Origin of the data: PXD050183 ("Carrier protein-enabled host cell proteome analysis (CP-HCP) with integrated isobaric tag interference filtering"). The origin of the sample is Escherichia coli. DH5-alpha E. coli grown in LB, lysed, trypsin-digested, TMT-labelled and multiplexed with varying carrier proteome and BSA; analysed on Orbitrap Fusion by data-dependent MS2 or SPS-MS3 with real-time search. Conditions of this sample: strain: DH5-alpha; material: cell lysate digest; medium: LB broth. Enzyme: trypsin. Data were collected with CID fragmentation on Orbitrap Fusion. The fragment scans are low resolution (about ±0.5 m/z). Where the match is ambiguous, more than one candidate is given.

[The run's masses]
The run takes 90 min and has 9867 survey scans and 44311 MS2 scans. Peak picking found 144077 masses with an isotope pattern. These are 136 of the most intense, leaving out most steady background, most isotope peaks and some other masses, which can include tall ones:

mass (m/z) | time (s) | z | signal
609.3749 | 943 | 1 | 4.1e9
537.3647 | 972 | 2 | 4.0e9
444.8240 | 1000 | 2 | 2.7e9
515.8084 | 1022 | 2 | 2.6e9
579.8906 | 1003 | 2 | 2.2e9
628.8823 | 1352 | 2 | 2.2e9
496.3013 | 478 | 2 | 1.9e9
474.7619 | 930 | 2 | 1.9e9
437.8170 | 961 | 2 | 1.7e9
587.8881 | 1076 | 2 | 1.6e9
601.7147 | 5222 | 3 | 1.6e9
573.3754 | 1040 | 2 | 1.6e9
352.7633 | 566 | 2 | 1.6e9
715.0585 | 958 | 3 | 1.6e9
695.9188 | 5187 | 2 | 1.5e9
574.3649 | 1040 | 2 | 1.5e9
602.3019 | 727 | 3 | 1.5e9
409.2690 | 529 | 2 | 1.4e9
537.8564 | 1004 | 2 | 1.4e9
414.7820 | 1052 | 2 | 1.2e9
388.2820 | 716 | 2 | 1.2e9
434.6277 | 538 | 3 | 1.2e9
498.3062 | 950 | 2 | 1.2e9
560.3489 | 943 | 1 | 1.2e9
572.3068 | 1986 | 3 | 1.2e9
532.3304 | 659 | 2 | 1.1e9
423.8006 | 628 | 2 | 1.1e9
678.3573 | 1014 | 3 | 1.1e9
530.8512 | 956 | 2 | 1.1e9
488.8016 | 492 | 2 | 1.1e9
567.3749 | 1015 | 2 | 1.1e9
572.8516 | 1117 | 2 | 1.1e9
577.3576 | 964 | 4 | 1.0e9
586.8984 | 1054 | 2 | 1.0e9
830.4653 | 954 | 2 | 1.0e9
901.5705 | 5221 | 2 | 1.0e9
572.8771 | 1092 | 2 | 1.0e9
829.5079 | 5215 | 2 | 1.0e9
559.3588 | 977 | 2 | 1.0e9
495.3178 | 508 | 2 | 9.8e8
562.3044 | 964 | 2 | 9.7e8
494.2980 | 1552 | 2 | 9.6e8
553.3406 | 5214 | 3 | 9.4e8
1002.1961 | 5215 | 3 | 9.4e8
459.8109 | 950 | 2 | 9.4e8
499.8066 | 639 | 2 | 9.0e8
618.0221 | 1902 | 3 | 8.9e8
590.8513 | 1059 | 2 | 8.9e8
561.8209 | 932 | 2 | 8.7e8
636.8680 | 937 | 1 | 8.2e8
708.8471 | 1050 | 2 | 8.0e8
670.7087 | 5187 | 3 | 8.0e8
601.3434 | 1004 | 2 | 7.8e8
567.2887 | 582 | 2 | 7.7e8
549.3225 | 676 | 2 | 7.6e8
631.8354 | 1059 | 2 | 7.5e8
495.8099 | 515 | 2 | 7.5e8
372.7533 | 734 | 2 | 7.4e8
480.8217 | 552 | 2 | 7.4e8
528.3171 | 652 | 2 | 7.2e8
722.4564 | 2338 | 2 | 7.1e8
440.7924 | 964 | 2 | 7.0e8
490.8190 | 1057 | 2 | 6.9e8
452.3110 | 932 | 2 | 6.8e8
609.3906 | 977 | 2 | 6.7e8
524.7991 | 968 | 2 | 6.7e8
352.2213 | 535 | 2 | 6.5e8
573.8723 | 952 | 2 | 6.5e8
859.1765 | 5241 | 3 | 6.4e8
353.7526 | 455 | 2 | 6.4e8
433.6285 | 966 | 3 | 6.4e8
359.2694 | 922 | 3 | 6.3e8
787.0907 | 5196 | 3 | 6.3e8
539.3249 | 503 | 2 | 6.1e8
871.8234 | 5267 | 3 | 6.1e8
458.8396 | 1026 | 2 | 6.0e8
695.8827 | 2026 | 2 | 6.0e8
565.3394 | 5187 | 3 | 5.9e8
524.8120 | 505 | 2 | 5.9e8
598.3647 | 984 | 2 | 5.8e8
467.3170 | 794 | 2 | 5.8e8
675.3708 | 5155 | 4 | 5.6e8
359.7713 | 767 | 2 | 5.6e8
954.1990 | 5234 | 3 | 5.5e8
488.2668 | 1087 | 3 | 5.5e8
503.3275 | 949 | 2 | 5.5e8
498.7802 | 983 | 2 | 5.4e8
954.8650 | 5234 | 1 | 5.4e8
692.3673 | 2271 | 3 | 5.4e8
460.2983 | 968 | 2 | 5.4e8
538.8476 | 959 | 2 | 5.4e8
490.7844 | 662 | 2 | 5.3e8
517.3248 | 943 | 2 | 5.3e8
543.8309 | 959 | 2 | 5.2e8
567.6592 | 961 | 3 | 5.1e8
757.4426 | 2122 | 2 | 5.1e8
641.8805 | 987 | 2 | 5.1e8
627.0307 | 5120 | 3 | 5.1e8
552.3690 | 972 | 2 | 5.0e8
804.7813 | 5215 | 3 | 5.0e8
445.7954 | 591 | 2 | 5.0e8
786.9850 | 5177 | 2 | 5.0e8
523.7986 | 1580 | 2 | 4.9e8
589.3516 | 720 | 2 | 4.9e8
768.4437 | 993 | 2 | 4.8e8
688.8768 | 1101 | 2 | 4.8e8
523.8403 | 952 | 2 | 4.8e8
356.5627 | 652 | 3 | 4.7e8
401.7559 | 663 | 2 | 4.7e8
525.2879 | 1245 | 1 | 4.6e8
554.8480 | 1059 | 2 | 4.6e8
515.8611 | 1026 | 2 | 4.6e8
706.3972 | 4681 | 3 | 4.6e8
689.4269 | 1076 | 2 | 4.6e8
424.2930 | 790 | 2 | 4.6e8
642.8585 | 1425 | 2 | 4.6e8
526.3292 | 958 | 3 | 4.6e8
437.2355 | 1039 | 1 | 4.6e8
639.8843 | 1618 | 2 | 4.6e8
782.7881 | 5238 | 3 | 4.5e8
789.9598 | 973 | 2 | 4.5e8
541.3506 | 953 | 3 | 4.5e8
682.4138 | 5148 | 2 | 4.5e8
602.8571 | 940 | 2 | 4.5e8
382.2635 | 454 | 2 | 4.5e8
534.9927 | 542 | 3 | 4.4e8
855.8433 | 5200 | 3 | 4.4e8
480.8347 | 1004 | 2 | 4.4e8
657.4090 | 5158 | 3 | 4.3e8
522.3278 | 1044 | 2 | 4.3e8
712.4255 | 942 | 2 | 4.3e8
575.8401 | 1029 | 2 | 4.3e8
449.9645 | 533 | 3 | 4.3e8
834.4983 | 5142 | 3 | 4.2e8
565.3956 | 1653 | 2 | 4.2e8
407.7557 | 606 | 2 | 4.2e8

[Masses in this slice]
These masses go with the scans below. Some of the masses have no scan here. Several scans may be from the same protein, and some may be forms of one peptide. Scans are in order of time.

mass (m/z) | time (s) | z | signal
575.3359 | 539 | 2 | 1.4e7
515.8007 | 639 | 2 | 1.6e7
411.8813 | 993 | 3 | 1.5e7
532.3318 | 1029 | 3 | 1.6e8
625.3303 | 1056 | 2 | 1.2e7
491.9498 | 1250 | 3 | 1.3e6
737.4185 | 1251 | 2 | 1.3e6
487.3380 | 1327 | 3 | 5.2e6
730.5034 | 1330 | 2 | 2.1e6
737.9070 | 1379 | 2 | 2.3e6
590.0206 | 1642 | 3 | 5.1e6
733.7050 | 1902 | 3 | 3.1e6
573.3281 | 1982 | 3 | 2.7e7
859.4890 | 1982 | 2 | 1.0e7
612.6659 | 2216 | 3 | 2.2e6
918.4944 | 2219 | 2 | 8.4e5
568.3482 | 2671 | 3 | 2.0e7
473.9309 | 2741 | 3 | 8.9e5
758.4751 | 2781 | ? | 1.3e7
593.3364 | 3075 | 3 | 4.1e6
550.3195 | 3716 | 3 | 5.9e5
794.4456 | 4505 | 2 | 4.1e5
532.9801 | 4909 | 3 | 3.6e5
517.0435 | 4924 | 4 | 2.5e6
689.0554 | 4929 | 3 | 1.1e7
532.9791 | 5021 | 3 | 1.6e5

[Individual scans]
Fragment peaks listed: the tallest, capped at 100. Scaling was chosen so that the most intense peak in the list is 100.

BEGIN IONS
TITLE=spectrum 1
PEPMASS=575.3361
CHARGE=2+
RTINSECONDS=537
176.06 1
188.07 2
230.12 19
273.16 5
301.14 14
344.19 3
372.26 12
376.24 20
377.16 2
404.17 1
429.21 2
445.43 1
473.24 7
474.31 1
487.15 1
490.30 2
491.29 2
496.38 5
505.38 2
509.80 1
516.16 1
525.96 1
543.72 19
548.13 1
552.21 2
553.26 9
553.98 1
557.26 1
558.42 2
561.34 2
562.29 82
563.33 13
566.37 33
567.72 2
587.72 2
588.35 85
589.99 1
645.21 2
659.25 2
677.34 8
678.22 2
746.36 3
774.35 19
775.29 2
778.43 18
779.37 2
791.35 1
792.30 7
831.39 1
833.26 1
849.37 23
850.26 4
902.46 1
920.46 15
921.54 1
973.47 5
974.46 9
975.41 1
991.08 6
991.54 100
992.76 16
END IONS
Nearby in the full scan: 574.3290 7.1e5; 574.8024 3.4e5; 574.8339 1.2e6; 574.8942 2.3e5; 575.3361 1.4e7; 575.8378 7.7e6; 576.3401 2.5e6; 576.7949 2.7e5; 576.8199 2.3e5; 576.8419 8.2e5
Peak annotations: a1 273.16 | b1 301.14 | a2 344.19 | b2 372.26 | y1 376.24 | y1 iso1 377.16 | b3 473.24 | b3 iso1 474.31 | y2 505.38 | y3 562.29 | y3 iso1 563.33 | p-H2O++ 566.37 | b4 588.35 | y4 677.34 | y4 iso1 678.22 | a6 746.36 | b6 774.35 | b6 iso1 775.29 | y5 778.43 | y5 iso1 779.37 | y6 849.37 | y6 iso1 850.26
Top candidate: [TMT6plex]-AATDGEK[TMT6plex]
Chance of being right: 99%
Protein: Polyribonucleotide nucleotidyltransferase (pnp, Q8X9M3)

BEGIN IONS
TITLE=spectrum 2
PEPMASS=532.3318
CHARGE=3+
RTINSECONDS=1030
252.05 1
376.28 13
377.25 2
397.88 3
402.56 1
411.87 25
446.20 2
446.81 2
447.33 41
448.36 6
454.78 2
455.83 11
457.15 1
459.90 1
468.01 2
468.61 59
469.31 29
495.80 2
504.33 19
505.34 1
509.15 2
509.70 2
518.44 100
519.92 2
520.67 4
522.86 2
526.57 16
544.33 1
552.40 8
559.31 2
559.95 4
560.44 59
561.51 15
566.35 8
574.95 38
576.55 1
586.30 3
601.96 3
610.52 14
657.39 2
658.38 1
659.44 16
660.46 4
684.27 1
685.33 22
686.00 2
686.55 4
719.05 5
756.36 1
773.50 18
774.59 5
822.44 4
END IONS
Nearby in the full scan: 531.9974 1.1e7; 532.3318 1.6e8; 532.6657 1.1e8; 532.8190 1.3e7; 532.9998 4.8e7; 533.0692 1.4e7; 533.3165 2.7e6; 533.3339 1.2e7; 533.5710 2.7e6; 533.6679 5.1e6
Peak annotations: y1 376.28 | y1 iso1 377.25 | b5++ 411.87 | y2 447.33 | y2 iso1 448.36 | y6++ 455.83 | b7++ 518.44 | p-H2O+++ 526.57 | y3 560.44 | y3 iso1 561.51 | b8++ 574.95 | b9++ 610.52 | b4 685.33 | y5 773.50 | y5 iso1 774.59 | b5 822.44
Top candidate: [TMT6plex]-REIGHGRLAK[TMT6plex]
Chance of being right: 30%
Protein: Polyribonucleotide nucleotidyltransferase (pnp, Q8X9M3), if the peptide is right

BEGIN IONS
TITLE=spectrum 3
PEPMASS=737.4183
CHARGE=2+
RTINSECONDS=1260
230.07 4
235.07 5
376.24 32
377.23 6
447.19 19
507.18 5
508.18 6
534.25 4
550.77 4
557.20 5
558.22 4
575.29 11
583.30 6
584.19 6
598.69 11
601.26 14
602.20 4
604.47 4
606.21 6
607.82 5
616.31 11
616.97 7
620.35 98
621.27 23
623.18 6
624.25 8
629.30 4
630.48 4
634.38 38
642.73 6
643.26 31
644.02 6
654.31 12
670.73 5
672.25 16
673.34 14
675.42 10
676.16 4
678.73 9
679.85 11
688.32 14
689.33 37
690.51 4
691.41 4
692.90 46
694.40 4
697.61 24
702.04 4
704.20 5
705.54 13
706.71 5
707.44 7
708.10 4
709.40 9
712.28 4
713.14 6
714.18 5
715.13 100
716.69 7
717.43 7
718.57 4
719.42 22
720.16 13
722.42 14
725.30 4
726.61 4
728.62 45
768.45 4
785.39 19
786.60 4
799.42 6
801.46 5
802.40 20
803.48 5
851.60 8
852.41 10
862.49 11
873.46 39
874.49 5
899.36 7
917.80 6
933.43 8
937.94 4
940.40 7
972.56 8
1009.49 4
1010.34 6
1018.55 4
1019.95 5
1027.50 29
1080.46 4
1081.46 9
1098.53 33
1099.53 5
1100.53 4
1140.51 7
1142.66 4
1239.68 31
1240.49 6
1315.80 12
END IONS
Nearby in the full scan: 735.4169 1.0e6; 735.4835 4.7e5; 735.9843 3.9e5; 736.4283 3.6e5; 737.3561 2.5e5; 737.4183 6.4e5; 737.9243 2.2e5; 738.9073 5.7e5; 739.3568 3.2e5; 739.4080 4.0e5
Peak annotations: y1 376.24 | y1 iso1 377.23 | y2 447.19 | y8++ 550.77 | y3 575.29 | b5-H2O 583.30 | b5 601.26 | b5 iso1 602.20 | y9++ 616.31 | b6-H2O 654.31 | b6 672.25 | y4 689.33 | y4 iso1 690.51 | p-H2O++ 728.62 | b7 785.39 | y5 802.40 | y5 iso1 803.48 | y6 873.46 | y6 iso1 874.49 | b8 899.36 | y7 972.56 | b9-H2O 1009.49 | b9-NH3 1010.34 | b9 1027.50 | b10-H2O 1080.46 | b10-NH3 1081.46 | b10 1098.53 | b10 iso1 1099.53
Top candidate: EIMQVALNQAK[TMT6plex]
Chance of being right: 99%
Protein: Polyribonucleotide nucleotidyltransferase (pnp, Q8X9M3)

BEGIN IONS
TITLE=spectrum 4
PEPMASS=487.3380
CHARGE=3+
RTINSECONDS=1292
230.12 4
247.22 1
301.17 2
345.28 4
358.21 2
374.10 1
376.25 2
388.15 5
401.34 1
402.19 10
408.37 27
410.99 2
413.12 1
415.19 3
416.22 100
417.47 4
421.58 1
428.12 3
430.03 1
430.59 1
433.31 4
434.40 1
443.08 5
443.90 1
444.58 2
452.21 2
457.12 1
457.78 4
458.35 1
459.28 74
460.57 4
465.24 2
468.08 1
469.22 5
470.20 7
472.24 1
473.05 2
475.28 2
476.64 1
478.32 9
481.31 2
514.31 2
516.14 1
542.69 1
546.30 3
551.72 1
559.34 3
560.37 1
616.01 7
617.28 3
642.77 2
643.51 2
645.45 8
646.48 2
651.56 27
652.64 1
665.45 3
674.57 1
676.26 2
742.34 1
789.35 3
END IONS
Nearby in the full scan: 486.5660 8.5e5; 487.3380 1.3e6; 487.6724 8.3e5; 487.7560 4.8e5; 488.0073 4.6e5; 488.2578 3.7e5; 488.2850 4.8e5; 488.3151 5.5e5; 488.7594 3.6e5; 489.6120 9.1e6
Peak annotations: b3++ 408.37 | y2-NH3 416.22 | y2 433.31 | y2 iso1 434.40 | b4++ 457.78 | y3 546.30 | y6++ 559.34 | y4 645.45 | y4 iso1 646.48
Top candidate: [TMT6plex]-IK[TMT6plex]DVIGK[TMT6plex]
Chance of being right: 90%
Protein: Polyribonucleotide nucleotidyltransferase (pnp, Q8X9M3)

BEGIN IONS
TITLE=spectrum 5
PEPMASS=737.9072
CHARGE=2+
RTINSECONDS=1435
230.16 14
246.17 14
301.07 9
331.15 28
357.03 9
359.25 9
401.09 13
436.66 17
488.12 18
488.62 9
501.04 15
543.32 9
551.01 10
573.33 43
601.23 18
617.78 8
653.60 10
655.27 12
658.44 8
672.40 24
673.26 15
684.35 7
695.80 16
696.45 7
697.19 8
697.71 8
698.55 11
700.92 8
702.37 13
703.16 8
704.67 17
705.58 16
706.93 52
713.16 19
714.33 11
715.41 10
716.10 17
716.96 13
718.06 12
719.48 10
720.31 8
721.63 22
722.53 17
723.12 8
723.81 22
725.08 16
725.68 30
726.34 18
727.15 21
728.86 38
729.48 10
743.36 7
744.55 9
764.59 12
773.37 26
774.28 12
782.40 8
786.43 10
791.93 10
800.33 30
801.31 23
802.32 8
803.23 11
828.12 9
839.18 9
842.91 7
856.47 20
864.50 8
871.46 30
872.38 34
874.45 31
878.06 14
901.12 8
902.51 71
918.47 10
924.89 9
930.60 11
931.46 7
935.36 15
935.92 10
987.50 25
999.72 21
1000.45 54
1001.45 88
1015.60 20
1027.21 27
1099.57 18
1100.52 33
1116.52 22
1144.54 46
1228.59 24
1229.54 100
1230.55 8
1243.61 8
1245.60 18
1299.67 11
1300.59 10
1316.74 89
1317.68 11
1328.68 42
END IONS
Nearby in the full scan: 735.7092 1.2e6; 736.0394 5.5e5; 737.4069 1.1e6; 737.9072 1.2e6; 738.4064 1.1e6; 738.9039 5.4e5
Peak annotations: y3 or a1 331.15 | b1 359.25 | b2 488.12 | y5 573.33 | b3 601.23 | b4 or y6 702.37 | p-H2O++ 728.86 | y7 or b5 773.37 | y8 874.45 | b6 902.51 | y9 987.50 | b7 1015.60 | y10 1116.52 | b8 1144.54 | b9 1243.61
Top candidate: [TMT6plex]-EEITAEIEVGR
Chance of being right: 99%
Protein: Polyribonucleotide nucleotidyltransferase (pnp, Q8X9M3)

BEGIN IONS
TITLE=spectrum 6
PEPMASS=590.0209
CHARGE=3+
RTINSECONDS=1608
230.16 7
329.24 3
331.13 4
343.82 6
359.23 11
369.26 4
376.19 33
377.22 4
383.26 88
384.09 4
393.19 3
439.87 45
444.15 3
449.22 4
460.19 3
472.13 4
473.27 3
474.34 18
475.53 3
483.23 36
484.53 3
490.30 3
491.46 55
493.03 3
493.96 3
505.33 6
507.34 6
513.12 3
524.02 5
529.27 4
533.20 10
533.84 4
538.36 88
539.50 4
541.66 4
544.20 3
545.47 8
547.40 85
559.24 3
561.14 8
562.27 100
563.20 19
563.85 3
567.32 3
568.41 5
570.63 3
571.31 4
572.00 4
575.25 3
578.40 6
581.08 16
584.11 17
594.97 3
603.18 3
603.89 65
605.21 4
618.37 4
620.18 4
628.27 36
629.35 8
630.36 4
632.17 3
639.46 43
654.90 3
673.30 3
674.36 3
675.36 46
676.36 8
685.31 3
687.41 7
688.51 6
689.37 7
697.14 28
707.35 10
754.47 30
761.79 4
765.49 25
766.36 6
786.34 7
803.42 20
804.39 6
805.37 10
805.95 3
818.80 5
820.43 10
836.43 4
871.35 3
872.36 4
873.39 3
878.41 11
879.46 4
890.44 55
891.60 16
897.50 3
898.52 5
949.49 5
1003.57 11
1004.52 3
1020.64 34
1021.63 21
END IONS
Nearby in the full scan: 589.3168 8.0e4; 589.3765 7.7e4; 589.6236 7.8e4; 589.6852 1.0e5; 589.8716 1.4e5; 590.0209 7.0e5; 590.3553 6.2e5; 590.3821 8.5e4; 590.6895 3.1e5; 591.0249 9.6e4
Peak annotations: a1 331.13 | b1 or y1-NH3 359.23 | y1 376.19 | y1 iso1 377.22 | b5++ 383.26 | b6++ 439.87 | b7-H2O++ 474.34 | b7++ 483.23 | b3 529.27 | b8-H2O++ 538.36 | b8++ 547.40 | y3 562.27 | y3 iso1 563.20 | p-H2O+++ 584.11 | b9++ 603.89 | b4 628.27 | b4 iso1 629.35 | b10++ 639.46 | y4 675.36 | y4 iso1 676.36 | b11++ or y11-NH3++ 697.14 | b5 765.49 | b5 iso1 766.36 | y5 803.42 | y5 iso1 804.39 | b6 878.41 | b6 iso1 879.46 | y6 890.44 | y6 iso1 891.60 | y7 1003.57 | y7 iso1 1004.52
Top candidate: [TMT6plex]-EGLVHISQIADK[TMT6plex]
Chance of being right: 99%
Protein: Polyribonucleotide nucleotidyltransferase (pnp, Q8X9M3)

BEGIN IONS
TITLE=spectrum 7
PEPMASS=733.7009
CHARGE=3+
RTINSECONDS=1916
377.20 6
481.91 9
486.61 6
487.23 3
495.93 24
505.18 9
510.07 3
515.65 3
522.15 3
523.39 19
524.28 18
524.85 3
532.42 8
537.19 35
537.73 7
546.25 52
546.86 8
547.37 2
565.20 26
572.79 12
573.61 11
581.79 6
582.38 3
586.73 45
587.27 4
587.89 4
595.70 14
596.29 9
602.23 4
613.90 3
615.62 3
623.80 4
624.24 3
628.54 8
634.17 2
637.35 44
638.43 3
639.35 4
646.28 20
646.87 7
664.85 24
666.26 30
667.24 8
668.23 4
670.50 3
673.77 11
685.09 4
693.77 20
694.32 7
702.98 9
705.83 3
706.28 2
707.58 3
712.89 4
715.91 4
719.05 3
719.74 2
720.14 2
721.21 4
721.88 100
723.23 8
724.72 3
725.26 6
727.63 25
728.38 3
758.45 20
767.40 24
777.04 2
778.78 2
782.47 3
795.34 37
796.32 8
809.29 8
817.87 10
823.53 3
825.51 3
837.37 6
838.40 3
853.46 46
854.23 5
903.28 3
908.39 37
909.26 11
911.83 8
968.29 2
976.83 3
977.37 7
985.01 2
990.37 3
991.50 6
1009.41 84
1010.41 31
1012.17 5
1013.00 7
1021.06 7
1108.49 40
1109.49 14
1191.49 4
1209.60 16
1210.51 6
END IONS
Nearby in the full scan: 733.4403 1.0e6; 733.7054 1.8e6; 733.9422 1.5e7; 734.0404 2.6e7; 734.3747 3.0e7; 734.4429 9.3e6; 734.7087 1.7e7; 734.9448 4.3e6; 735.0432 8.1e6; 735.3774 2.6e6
Peak annotations: b6++ 495.93 | b2 or y9++ 505.18 | b7++ 546.25 | y5 565.20 | b8-H2O++ 586.73 | b8++ 595.70 | b9-H2O++ 637.35 | b9++ 646.28 | y12-H2O++ 664.85 | y6 666.26 | y6 iso1 667.24 | y12++ 673.77 | b10++ 702.98 | b4 725.26 | p-H2O+++ 727.63 | b11-H2O++ 758.45 | b11++ 767.40 | y7 795.34 | y7 iso1 796.32 | b12++ 817.87 | b5 853.46 | y8 908.39 | y8 iso1 909.26 | b6 990.37 | y9 1009.41 | y9 iso1 1010.41 | b16++ 1013.00 | y10 1108.49 | y10 iso1 1109.49 | y11 1209.60 | y11 iso1 1210.51
Top candidate: [TMT6plex]-FQYGQHTVTLETGMMAR
Chance of being right: 99%
Protein: Polyribonucleotide nucleotidyltransferase (pnp, Q8X9M3)

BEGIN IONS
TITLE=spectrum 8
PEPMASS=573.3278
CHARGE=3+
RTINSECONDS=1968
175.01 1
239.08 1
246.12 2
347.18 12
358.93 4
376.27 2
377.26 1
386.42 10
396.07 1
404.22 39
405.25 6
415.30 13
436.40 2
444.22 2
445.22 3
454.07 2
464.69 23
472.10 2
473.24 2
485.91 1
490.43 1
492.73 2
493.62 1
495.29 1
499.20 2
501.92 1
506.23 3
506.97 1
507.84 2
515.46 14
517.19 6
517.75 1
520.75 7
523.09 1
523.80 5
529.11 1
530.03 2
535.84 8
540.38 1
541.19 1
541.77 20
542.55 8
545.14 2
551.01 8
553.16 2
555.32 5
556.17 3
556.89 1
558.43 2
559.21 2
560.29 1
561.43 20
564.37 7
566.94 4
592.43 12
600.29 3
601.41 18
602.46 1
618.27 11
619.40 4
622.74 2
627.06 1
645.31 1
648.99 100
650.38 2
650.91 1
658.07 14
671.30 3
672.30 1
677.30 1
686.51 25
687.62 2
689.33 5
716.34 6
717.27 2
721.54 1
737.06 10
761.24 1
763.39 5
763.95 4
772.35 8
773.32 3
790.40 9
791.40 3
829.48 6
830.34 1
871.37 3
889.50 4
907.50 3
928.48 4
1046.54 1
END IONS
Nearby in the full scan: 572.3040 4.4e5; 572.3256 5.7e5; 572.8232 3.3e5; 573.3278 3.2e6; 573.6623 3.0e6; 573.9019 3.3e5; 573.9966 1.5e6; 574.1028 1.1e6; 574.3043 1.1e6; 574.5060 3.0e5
Peak annotations: y2 246.12 | y3 347.18 | y4 404.22 | y4 iso1 405.25 | b6++ 415.30 | y9++ 445.22 | b7++ 464.69 | b8-H2O++ 506.23 | b8++ 515.46 | b9-H2O++ 541.77 | b9++ 551.01 | b10-H2O++ or y12-H2O++ 592.43 | y6-H2O 600.29 | b10++ or y12++ 601.41 | y6 618.27 | y6 iso1 619.40 | b11-H2O++ 648.99 | b11++ 658.07 | y7-H2O 671.30 | y7-H2O iso1 672.30 | b12++ 686.51 | y7 689.33 | b13++ 737.06 | b14-H2O++ 763.39 | y8 790.40 | y8 iso1 791.40 | b6 829.48 | b6 iso1 830.34 | y9 889.50 | b7 928.48
Top candidate: [TMT6plex]-GETQALVTATLGTAR
Chance of being right: 99%
Protein: Polyribonucleotide nucleotidyltransferase (pnp, Q8X9M3)

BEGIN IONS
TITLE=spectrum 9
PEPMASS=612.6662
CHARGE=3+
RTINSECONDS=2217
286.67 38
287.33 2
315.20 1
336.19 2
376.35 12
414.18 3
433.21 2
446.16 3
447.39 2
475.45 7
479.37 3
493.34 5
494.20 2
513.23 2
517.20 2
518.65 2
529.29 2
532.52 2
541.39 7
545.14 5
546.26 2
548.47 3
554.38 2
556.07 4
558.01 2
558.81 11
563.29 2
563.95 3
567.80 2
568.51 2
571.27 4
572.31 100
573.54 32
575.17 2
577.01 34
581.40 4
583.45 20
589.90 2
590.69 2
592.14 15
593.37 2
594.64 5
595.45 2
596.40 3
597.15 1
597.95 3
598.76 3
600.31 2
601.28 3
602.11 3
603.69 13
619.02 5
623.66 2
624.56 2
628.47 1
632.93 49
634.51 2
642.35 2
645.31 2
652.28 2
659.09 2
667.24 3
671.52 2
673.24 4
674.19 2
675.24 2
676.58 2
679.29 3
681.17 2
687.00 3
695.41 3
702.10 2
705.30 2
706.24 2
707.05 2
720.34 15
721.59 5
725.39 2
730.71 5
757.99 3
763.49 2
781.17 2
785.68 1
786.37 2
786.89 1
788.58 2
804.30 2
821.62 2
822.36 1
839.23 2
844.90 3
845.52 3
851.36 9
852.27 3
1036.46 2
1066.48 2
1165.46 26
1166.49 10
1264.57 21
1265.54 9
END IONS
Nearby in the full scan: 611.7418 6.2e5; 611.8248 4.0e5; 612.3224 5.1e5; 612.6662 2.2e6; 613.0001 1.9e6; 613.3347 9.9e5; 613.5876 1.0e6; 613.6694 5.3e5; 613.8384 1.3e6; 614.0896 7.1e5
Peak annotations: y3++ 286.67 | y1 376.35 | y2 475.45 | b4 479.37 | y7++ 493.34 | y8++ 558.81 | y3 572.31 | b10++ 583.45 | b5 592.14 | b11++ 632.93 | b6 720.34 | b7 851.36 | b7 iso1 852.27 | b9 1036.46 | b10 1165.46 | b10 iso1 1166.49 | b11 1264.57 | b11 iso1 1265.54
Top candidate: VTDYLQMGQEVPVK[TMT6plex]
Chance of being right: 99%
Protein: Polyribonucleotide nucleotidyltransferase (pnp, Q8X9M3)

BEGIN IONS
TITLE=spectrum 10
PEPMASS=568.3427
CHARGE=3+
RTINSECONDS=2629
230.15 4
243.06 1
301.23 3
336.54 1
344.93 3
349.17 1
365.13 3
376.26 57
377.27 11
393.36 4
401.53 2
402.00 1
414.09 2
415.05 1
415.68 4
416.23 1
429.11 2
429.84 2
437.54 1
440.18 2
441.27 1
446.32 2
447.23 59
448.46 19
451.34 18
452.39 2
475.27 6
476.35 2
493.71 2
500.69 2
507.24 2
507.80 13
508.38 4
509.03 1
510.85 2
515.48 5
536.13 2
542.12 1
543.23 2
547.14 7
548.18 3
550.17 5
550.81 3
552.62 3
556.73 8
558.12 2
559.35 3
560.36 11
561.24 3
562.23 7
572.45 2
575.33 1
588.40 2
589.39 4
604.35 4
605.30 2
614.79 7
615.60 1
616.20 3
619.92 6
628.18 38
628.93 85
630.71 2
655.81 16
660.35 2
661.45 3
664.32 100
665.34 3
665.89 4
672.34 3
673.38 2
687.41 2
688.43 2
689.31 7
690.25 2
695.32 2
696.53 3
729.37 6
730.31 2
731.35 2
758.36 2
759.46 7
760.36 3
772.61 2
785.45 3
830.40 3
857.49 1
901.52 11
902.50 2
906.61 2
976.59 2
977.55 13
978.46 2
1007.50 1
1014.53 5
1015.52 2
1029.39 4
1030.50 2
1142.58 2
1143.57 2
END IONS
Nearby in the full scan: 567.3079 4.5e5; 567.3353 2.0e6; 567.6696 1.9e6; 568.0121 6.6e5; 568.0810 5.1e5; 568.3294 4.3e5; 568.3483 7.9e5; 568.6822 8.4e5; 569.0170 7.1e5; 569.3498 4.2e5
Relative to scan 3, the neutral mass is about 229.18 Da heavier. The peaks in common include scan 3's y1, y2, y4 and y8++. Shifted by that mass: that scan's b5 to 830.40, b6 to 901.52, b7 to 1014.53.
Peak annotations: y1 376.26 | y1 iso1 377.27 | b5++ 415.68 | y2 447.23 | b6++ 451.34 | b7++ 507.80 | y8++ 550.81 | b9++ 628.93 | b10-H2O++ or b10-NH3++ 655.81 | b10++ 664.32 | y4-NH3 672.34 | y4 689.31 | y4 iso1 690.25 | y5-NH3 785.45 | b5 830.40 | b6 901.52 | b6 iso1 902.50 | b7 1014.53 | b7 iso1 1015.52
Top candidate: [TMT6plex]-EIMQVALNQAK[TMT6plex]
Chance of being right: 99%
Protein: Polyribonucleotide nucleotidyltransferase (pnp, Q8X9M3)

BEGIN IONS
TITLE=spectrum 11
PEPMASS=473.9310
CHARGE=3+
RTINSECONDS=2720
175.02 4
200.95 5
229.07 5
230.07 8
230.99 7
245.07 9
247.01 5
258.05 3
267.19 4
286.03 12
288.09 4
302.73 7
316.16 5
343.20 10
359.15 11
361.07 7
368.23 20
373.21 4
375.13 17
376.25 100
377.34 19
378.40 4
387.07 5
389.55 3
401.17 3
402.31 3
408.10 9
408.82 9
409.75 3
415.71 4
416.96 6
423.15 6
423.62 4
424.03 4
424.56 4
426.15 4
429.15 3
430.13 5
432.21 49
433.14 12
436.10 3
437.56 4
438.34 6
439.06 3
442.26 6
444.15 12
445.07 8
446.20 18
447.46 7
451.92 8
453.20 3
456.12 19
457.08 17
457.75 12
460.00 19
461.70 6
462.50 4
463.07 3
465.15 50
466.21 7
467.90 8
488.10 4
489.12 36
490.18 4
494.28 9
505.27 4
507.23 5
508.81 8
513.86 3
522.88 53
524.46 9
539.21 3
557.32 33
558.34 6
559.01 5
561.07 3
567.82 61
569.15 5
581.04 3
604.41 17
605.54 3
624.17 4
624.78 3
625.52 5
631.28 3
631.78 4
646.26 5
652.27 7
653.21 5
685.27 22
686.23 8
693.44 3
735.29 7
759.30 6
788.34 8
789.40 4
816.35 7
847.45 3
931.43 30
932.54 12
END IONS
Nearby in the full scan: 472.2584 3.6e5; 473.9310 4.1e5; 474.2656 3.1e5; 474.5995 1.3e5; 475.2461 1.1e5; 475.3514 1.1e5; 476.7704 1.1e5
Peak annotations: y2++ 245.07 | b3 286.03 | b7++ 343.20 | y4++ 368.23 | b4 373.21 | y1 376.25 | y1 iso1 377.34 | b8++ 408.82 | y5++ 432.21 | b5 444.15 | p-H2O+++ 467.90 | y6++ or y2 489.12 | b10++ 522.88 | y7++ 524.46 | b6 557.32 | b6 iso1 558.34 | y8++ 567.82 | y3 604.41 | y3 iso1 605.54 | b7 685.27 | b7 iso1 686.23 | b8 816.35 | b9 931.43 | b9 iso1 932.54
Top candidate: DGISALQMDIK[TMT6plex]
Chance of being right: 99%
Protein: Polyribonucleotide nucleotidyltransferase (pnp, Q8X9M3)

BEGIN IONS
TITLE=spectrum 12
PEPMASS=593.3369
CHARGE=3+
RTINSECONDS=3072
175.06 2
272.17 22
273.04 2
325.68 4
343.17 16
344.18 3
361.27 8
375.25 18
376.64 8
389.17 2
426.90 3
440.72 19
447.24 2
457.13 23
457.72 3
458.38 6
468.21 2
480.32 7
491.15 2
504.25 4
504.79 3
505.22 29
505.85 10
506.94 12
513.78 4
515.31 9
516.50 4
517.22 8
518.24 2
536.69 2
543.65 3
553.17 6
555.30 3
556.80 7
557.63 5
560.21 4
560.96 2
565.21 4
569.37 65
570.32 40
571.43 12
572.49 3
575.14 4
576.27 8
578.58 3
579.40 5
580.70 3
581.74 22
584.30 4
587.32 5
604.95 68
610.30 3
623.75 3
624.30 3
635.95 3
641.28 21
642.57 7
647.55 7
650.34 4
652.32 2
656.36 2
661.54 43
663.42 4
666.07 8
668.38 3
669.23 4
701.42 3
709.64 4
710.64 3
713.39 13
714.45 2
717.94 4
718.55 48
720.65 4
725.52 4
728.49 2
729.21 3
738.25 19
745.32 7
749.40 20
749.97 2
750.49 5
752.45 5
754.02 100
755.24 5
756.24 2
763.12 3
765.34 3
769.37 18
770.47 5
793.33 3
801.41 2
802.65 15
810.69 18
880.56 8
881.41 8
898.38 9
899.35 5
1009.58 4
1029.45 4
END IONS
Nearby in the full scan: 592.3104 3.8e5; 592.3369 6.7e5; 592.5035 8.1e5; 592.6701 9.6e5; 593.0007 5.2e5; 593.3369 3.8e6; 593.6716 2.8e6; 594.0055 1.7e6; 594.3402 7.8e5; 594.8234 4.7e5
Peak annotations: y1 175.06 | y2 272.17 | y3 343.17 | b5++ 375.25 | b6++ or y8-H2O++ 440.72 | y4 457.13 | b2 480.32 | b7++ 505.22 | y9++ 515.31 | b8++ 569.37 | b9++ 604.95 | y6-NH3 624.30 | y6 641.28 | b4 650.34 | b10++ 661.54 | b11++ 718.55 | b5 749.40 | b12++ 754.02 | y7 769.37 | y7 iso1 770.47 | b13++ 802.65 | b6 880.56 | y8 898.38 | y8 iso1 899.35 | b7 1009.58 | y9 1029.45
Top candidate: [TMT6plex]-HILGVMEQAINAPR
Chance of being right: 99%
Protein: Polyribonucleotide nucleotidyltransferase (pnp, Q8X9M3)

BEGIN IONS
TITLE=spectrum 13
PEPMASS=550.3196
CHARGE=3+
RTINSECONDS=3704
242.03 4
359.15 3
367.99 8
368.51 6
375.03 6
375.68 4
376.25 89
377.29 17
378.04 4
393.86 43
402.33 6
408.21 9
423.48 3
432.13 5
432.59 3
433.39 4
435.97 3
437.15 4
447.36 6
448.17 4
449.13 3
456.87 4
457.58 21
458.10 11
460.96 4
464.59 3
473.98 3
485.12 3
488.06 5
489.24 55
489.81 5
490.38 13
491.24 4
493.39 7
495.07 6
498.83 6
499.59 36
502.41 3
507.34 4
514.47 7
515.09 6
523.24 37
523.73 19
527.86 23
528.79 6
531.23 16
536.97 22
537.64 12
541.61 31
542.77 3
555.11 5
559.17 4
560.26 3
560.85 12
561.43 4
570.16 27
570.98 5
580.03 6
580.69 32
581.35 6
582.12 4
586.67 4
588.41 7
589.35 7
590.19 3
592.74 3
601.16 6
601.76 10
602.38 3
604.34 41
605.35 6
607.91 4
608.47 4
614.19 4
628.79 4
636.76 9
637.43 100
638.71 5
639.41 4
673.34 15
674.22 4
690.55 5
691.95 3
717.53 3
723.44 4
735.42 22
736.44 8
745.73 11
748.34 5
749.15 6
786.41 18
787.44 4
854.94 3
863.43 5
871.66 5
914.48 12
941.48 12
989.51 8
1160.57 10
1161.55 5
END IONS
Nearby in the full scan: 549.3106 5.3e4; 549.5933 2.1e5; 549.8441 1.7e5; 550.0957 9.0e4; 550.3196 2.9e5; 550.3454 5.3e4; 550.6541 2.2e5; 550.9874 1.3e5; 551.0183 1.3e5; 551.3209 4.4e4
Compared with scan 11, the neutral mass is about 229.17 Da heavier. Shared peaks include scan 11's y1 and y3. Moved by the same mass, divided by the ion's charge: that scan's b5 to 673.34, b6 to 786.41, b7 to 914.48, b7++ to 457.58, b8++ to 523.24.
Peak annotations: y1 376.25 | y1 iso1 377.29 | b6++ 393.86 | b7++ 457.58 | y2 489.24 | b8++ 523.24 | b9++ 580.69 | y3 604.34 | y3 iso1 605.35 | b10++ 637.43 | b5 673.34 | b5 iso1 674.22 | y4 735.42 | y4 iso1 736.44 | b6 786.41 | b6 iso1 787.44 | y5 863.43 | b7 914.48 | b9 1160.57 | b9 iso1 1161.55
Top candidate: [TMT6plex]-DGISALQMDIK[TMT6plex]
Chance of being right: 99%
Protein: Polyribonucleotide nucleotidyltransferase (pnp, Q8X9M3)

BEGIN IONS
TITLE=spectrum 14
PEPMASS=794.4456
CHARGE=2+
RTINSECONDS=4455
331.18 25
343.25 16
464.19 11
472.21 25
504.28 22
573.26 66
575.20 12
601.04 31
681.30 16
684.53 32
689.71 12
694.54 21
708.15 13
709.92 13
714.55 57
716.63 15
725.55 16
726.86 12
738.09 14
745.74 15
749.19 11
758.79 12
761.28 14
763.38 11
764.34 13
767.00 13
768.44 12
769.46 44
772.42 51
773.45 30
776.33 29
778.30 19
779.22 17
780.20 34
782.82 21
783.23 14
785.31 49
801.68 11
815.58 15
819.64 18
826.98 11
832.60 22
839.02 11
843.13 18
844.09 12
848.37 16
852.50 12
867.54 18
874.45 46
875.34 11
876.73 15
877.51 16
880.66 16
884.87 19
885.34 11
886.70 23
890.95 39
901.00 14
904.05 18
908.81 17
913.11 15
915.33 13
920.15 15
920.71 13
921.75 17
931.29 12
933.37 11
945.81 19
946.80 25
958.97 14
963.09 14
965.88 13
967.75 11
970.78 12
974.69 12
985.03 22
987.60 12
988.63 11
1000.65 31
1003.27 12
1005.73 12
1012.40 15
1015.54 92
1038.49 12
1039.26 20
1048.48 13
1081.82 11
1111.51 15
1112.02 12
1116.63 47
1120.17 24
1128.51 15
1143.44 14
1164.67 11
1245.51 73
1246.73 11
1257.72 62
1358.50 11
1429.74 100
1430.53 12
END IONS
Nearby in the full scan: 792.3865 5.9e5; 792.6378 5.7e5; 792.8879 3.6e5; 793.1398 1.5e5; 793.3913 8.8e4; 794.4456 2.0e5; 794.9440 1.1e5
Against scan 5, this peptide measures about 113.08 Da heavier. Shared peaks include that scan's y8, y9 and y10. Moved by the same mass: that scan's b1 to 472.21 (b2 here), b2 to 601.04 (b3 here), b3 to 714.55 (b4 here), b6 to 1015.54 (b7 here), b7 to 1128.51 (b8 here).
Peak annotations: y3 331.18 | b1 343.25 | b2 472.21 | y5 or a3 573.26 | b3 601.04 | b4 714.55 | y7 773.45 | p-H2O++ 785.31 | b5 815.58 | y8 874.45 | y8 iso1 875.34 | y9 987.60 | b7 1015.54 | y10 1116.63 | b8 1128.51 | y11 1245.51 | b9 1257.72
Top candidate: [TMT6plex]-IEEITAEIEVGR
Chance of being right: 99%
Protein: Polyribonucleotide nucleotidyltransferase (pnp, Q8X9M3)

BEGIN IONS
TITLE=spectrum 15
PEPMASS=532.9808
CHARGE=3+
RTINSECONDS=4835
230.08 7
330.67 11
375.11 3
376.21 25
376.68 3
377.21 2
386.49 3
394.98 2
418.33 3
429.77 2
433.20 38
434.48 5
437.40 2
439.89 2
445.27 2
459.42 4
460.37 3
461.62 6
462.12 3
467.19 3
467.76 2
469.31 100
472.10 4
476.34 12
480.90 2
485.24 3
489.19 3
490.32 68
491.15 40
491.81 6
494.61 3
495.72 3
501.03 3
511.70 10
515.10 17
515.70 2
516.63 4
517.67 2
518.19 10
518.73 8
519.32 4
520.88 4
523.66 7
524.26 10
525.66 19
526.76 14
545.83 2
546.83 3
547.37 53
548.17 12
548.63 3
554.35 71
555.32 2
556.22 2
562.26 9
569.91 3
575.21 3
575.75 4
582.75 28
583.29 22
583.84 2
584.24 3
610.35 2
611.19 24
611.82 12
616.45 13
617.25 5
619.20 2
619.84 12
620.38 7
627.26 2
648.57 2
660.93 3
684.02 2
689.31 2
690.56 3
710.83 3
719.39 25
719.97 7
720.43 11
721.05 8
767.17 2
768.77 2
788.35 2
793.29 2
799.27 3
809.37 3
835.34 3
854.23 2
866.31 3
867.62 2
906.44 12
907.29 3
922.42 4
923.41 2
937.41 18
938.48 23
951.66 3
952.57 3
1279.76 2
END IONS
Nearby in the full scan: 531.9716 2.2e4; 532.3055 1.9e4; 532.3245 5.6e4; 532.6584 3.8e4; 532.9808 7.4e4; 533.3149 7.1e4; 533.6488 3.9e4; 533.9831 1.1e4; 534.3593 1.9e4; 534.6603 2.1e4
Peak annotations: y5++ 330.67 | y1 376.21 | y2 433.20 | b7++ 469.31 | y8++ 489.19 | y3 490.32 | b8++ 525.66 | y4 547.37 | b9++ 554.35 | b10++ 582.75 | b11++ 611.19 | b4 620.38 | b6 866.31 | b7 937.41
Top candidate: [TMT6plex]-DFGAFVAIGGGK[TMT6plex]
Chance of being right: 98%
Protein: Polyribonucleotide nucleotidyltransferase (pnp, Q8X9M3)

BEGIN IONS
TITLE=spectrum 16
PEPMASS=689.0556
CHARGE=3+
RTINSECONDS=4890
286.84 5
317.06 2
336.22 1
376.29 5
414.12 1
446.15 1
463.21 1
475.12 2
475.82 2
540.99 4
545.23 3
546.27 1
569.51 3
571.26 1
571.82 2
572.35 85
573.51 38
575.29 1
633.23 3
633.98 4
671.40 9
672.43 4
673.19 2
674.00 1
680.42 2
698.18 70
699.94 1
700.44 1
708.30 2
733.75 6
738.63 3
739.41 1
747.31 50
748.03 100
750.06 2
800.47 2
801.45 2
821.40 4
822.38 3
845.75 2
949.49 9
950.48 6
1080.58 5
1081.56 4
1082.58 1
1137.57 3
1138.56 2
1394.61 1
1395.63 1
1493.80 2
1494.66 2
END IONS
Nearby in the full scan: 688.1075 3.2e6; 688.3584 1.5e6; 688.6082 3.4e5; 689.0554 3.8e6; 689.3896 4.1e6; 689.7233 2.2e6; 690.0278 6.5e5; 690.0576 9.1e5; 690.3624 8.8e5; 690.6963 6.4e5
Relative to scan 9, this peptide measures about 229.17 Da heavier. Shared peaks include scan 9's y1, y3 and y3++. Moved by the same mass: scan 9's b4 to 708.30, b5 to 821.40, b6 to 949.49, b7 to 1080.58, b10 to 1394.61.
Peak annotations: y3++ 286.84 | y1 376.29 | b7++ 540.99 | b3 545.23 | b8++ 569.51 | y3 572.35 | y3 iso1 573.51 | b9++ 633.23 | y4 671.40 | y4 iso1 672.43 | b10++ 698.18 | b4 708.30 | b11++ 747.31 | y5 800.47 | b5 821.40 | b6 949.49 | b6 iso1 950.48 | b7 1080.58 | b7 iso1 1081.56 | b8 1137.57 | b8 iso1 1138.56 | b10 1394.61 | b10 iso1 1395.63
Top candidate: [TMT6plex]-VTDYLQMGQEVPVK[TMT6plex]
Chance of being right: 99%
Protein: Polyribonucleotide nucleotidyltransferase (pnp, Q8X9M3)

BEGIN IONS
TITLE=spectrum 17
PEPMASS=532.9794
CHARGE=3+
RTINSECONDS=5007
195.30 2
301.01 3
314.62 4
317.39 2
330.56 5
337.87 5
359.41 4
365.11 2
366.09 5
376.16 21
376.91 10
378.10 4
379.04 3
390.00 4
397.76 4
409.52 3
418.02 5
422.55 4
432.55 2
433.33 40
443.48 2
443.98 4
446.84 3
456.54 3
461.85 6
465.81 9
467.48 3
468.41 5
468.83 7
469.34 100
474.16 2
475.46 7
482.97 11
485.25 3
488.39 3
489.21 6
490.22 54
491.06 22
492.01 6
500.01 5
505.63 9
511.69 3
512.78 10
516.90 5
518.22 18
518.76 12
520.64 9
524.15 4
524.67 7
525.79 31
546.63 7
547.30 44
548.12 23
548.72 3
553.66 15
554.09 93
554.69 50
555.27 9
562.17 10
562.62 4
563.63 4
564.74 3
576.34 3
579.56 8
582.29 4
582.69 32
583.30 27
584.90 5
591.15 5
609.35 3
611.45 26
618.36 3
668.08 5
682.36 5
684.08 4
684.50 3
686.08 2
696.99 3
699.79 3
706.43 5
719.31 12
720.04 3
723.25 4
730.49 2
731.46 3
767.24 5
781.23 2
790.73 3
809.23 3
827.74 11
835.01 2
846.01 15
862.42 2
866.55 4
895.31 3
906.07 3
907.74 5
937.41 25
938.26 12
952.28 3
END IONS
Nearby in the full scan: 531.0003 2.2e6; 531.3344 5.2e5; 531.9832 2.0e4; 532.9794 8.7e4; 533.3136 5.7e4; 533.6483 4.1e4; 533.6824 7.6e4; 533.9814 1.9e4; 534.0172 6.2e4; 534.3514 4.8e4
The same precursor as scan 15, but 3 min later. Shared peaks include scan 15's b8++, b9++, b10++, b11++, y1, y2, y3 and y4.
Peak annotations: y1 376.16 | y2 433.33 | b7++ 469.34 | b2-H2O 474.16 | y3 490.22 | y3 iso1 491.06 | b8++ 525.79 | y4 547.30 | b9++ 554.09 | b10++ 582.69 | b11++ 611.45 | y6 731.46 | b5 767.24 | b7 937.41 | b7 iso1 938.26
Top candidate: [TMT6plex]-DFGAFVAIGGGK[TMT6plex]
Chance of being right: 99%
Protein: Polyribonucleotide nucleotidyltransferase (pnp, Q8X9M3)

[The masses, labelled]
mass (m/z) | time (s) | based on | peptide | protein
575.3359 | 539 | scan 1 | [TMT6plex]-AATDGEK[TMT6plex] | pnp
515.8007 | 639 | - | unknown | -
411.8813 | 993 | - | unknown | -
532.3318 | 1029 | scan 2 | [TMT6plex]-REIGHGRLAK[TMT6plex] (only a guess) | pnp, if the peptide is right
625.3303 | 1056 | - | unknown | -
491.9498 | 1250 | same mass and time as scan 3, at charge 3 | EIMQVALNQAK[TMT6plex] | pnp
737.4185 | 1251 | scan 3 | EIMQVALNQAK[TMT6plex] | pnp
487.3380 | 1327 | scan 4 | [TMT6plex]-IK[TMT6plex]DVIGK[TMT6plex] | pnp
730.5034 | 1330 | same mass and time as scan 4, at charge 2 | [TMT6plex]-IK[TMT6plex]DVIGK[TMT6plex] | pnp
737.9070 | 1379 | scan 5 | [TMT6plex]-EEITAEIEVGR | pnp
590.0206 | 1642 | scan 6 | [TMT6plex]-EGLVHISQIADK[TMT6plex] | pnp
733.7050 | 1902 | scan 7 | [TMT6plex]-FQYGQHTVTLETGMMAR | pnp
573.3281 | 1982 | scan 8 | [TMT6plex]-GETQALVTATLGTAR | pnp
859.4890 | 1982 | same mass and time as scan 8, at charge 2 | [TMT6plex]-GETQALVTATLGTAR | pnp
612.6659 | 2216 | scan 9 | VTDYLQMGQEVPVK[TMT6plex] | pnp
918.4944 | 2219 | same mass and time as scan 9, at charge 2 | VTDYLQMGQEVPVK[TMT6plex] | pnp
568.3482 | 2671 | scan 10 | [TMT6plex]-EIMQVALNQAK[TMT6plex] | pnp
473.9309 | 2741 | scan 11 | DGISALQMDIK[TMT6plex] | pnp
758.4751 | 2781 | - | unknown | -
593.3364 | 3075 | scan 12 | [TMT6plex]-HILGVMEQAINAPR | pnp
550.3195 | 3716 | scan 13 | [TMT6plex]-DGISALQMDIK[TMT6plex] | pnp
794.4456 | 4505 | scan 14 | [TMT6plex]-IEEITAEIEVGR | pnp
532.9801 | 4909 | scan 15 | [TMT6plex]-DFGAFVAIGGGK[TMT6plex] | pnp
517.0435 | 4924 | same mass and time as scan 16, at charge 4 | [TMT6plex]-VTDYLQMGQEVPVK[TMT6plex] | pnp
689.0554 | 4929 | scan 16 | [TMT6plex]-VTDYLQMGQEVPVK[TMT6plex] | pnp
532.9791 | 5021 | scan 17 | [TMT6plex]-DFGAFVAIGGGK[TMT6plex] | pnp

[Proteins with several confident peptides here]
- Scans 1, 3, 4, 5, 6, 7, 8, 9, 10, 11, 12, 13, 14, 15, 16 and 17: 12 peptides of Polyribonucleotide nucleotidyltransferase (pnp, Q8X9M3). These scans cover residues 9-25, 346-360, 500-510, 517-527, 532-545, 565-571, 598-604, 612-623, 634-657 and 662-675 of its 711 residues. Scan 2 may belong here too.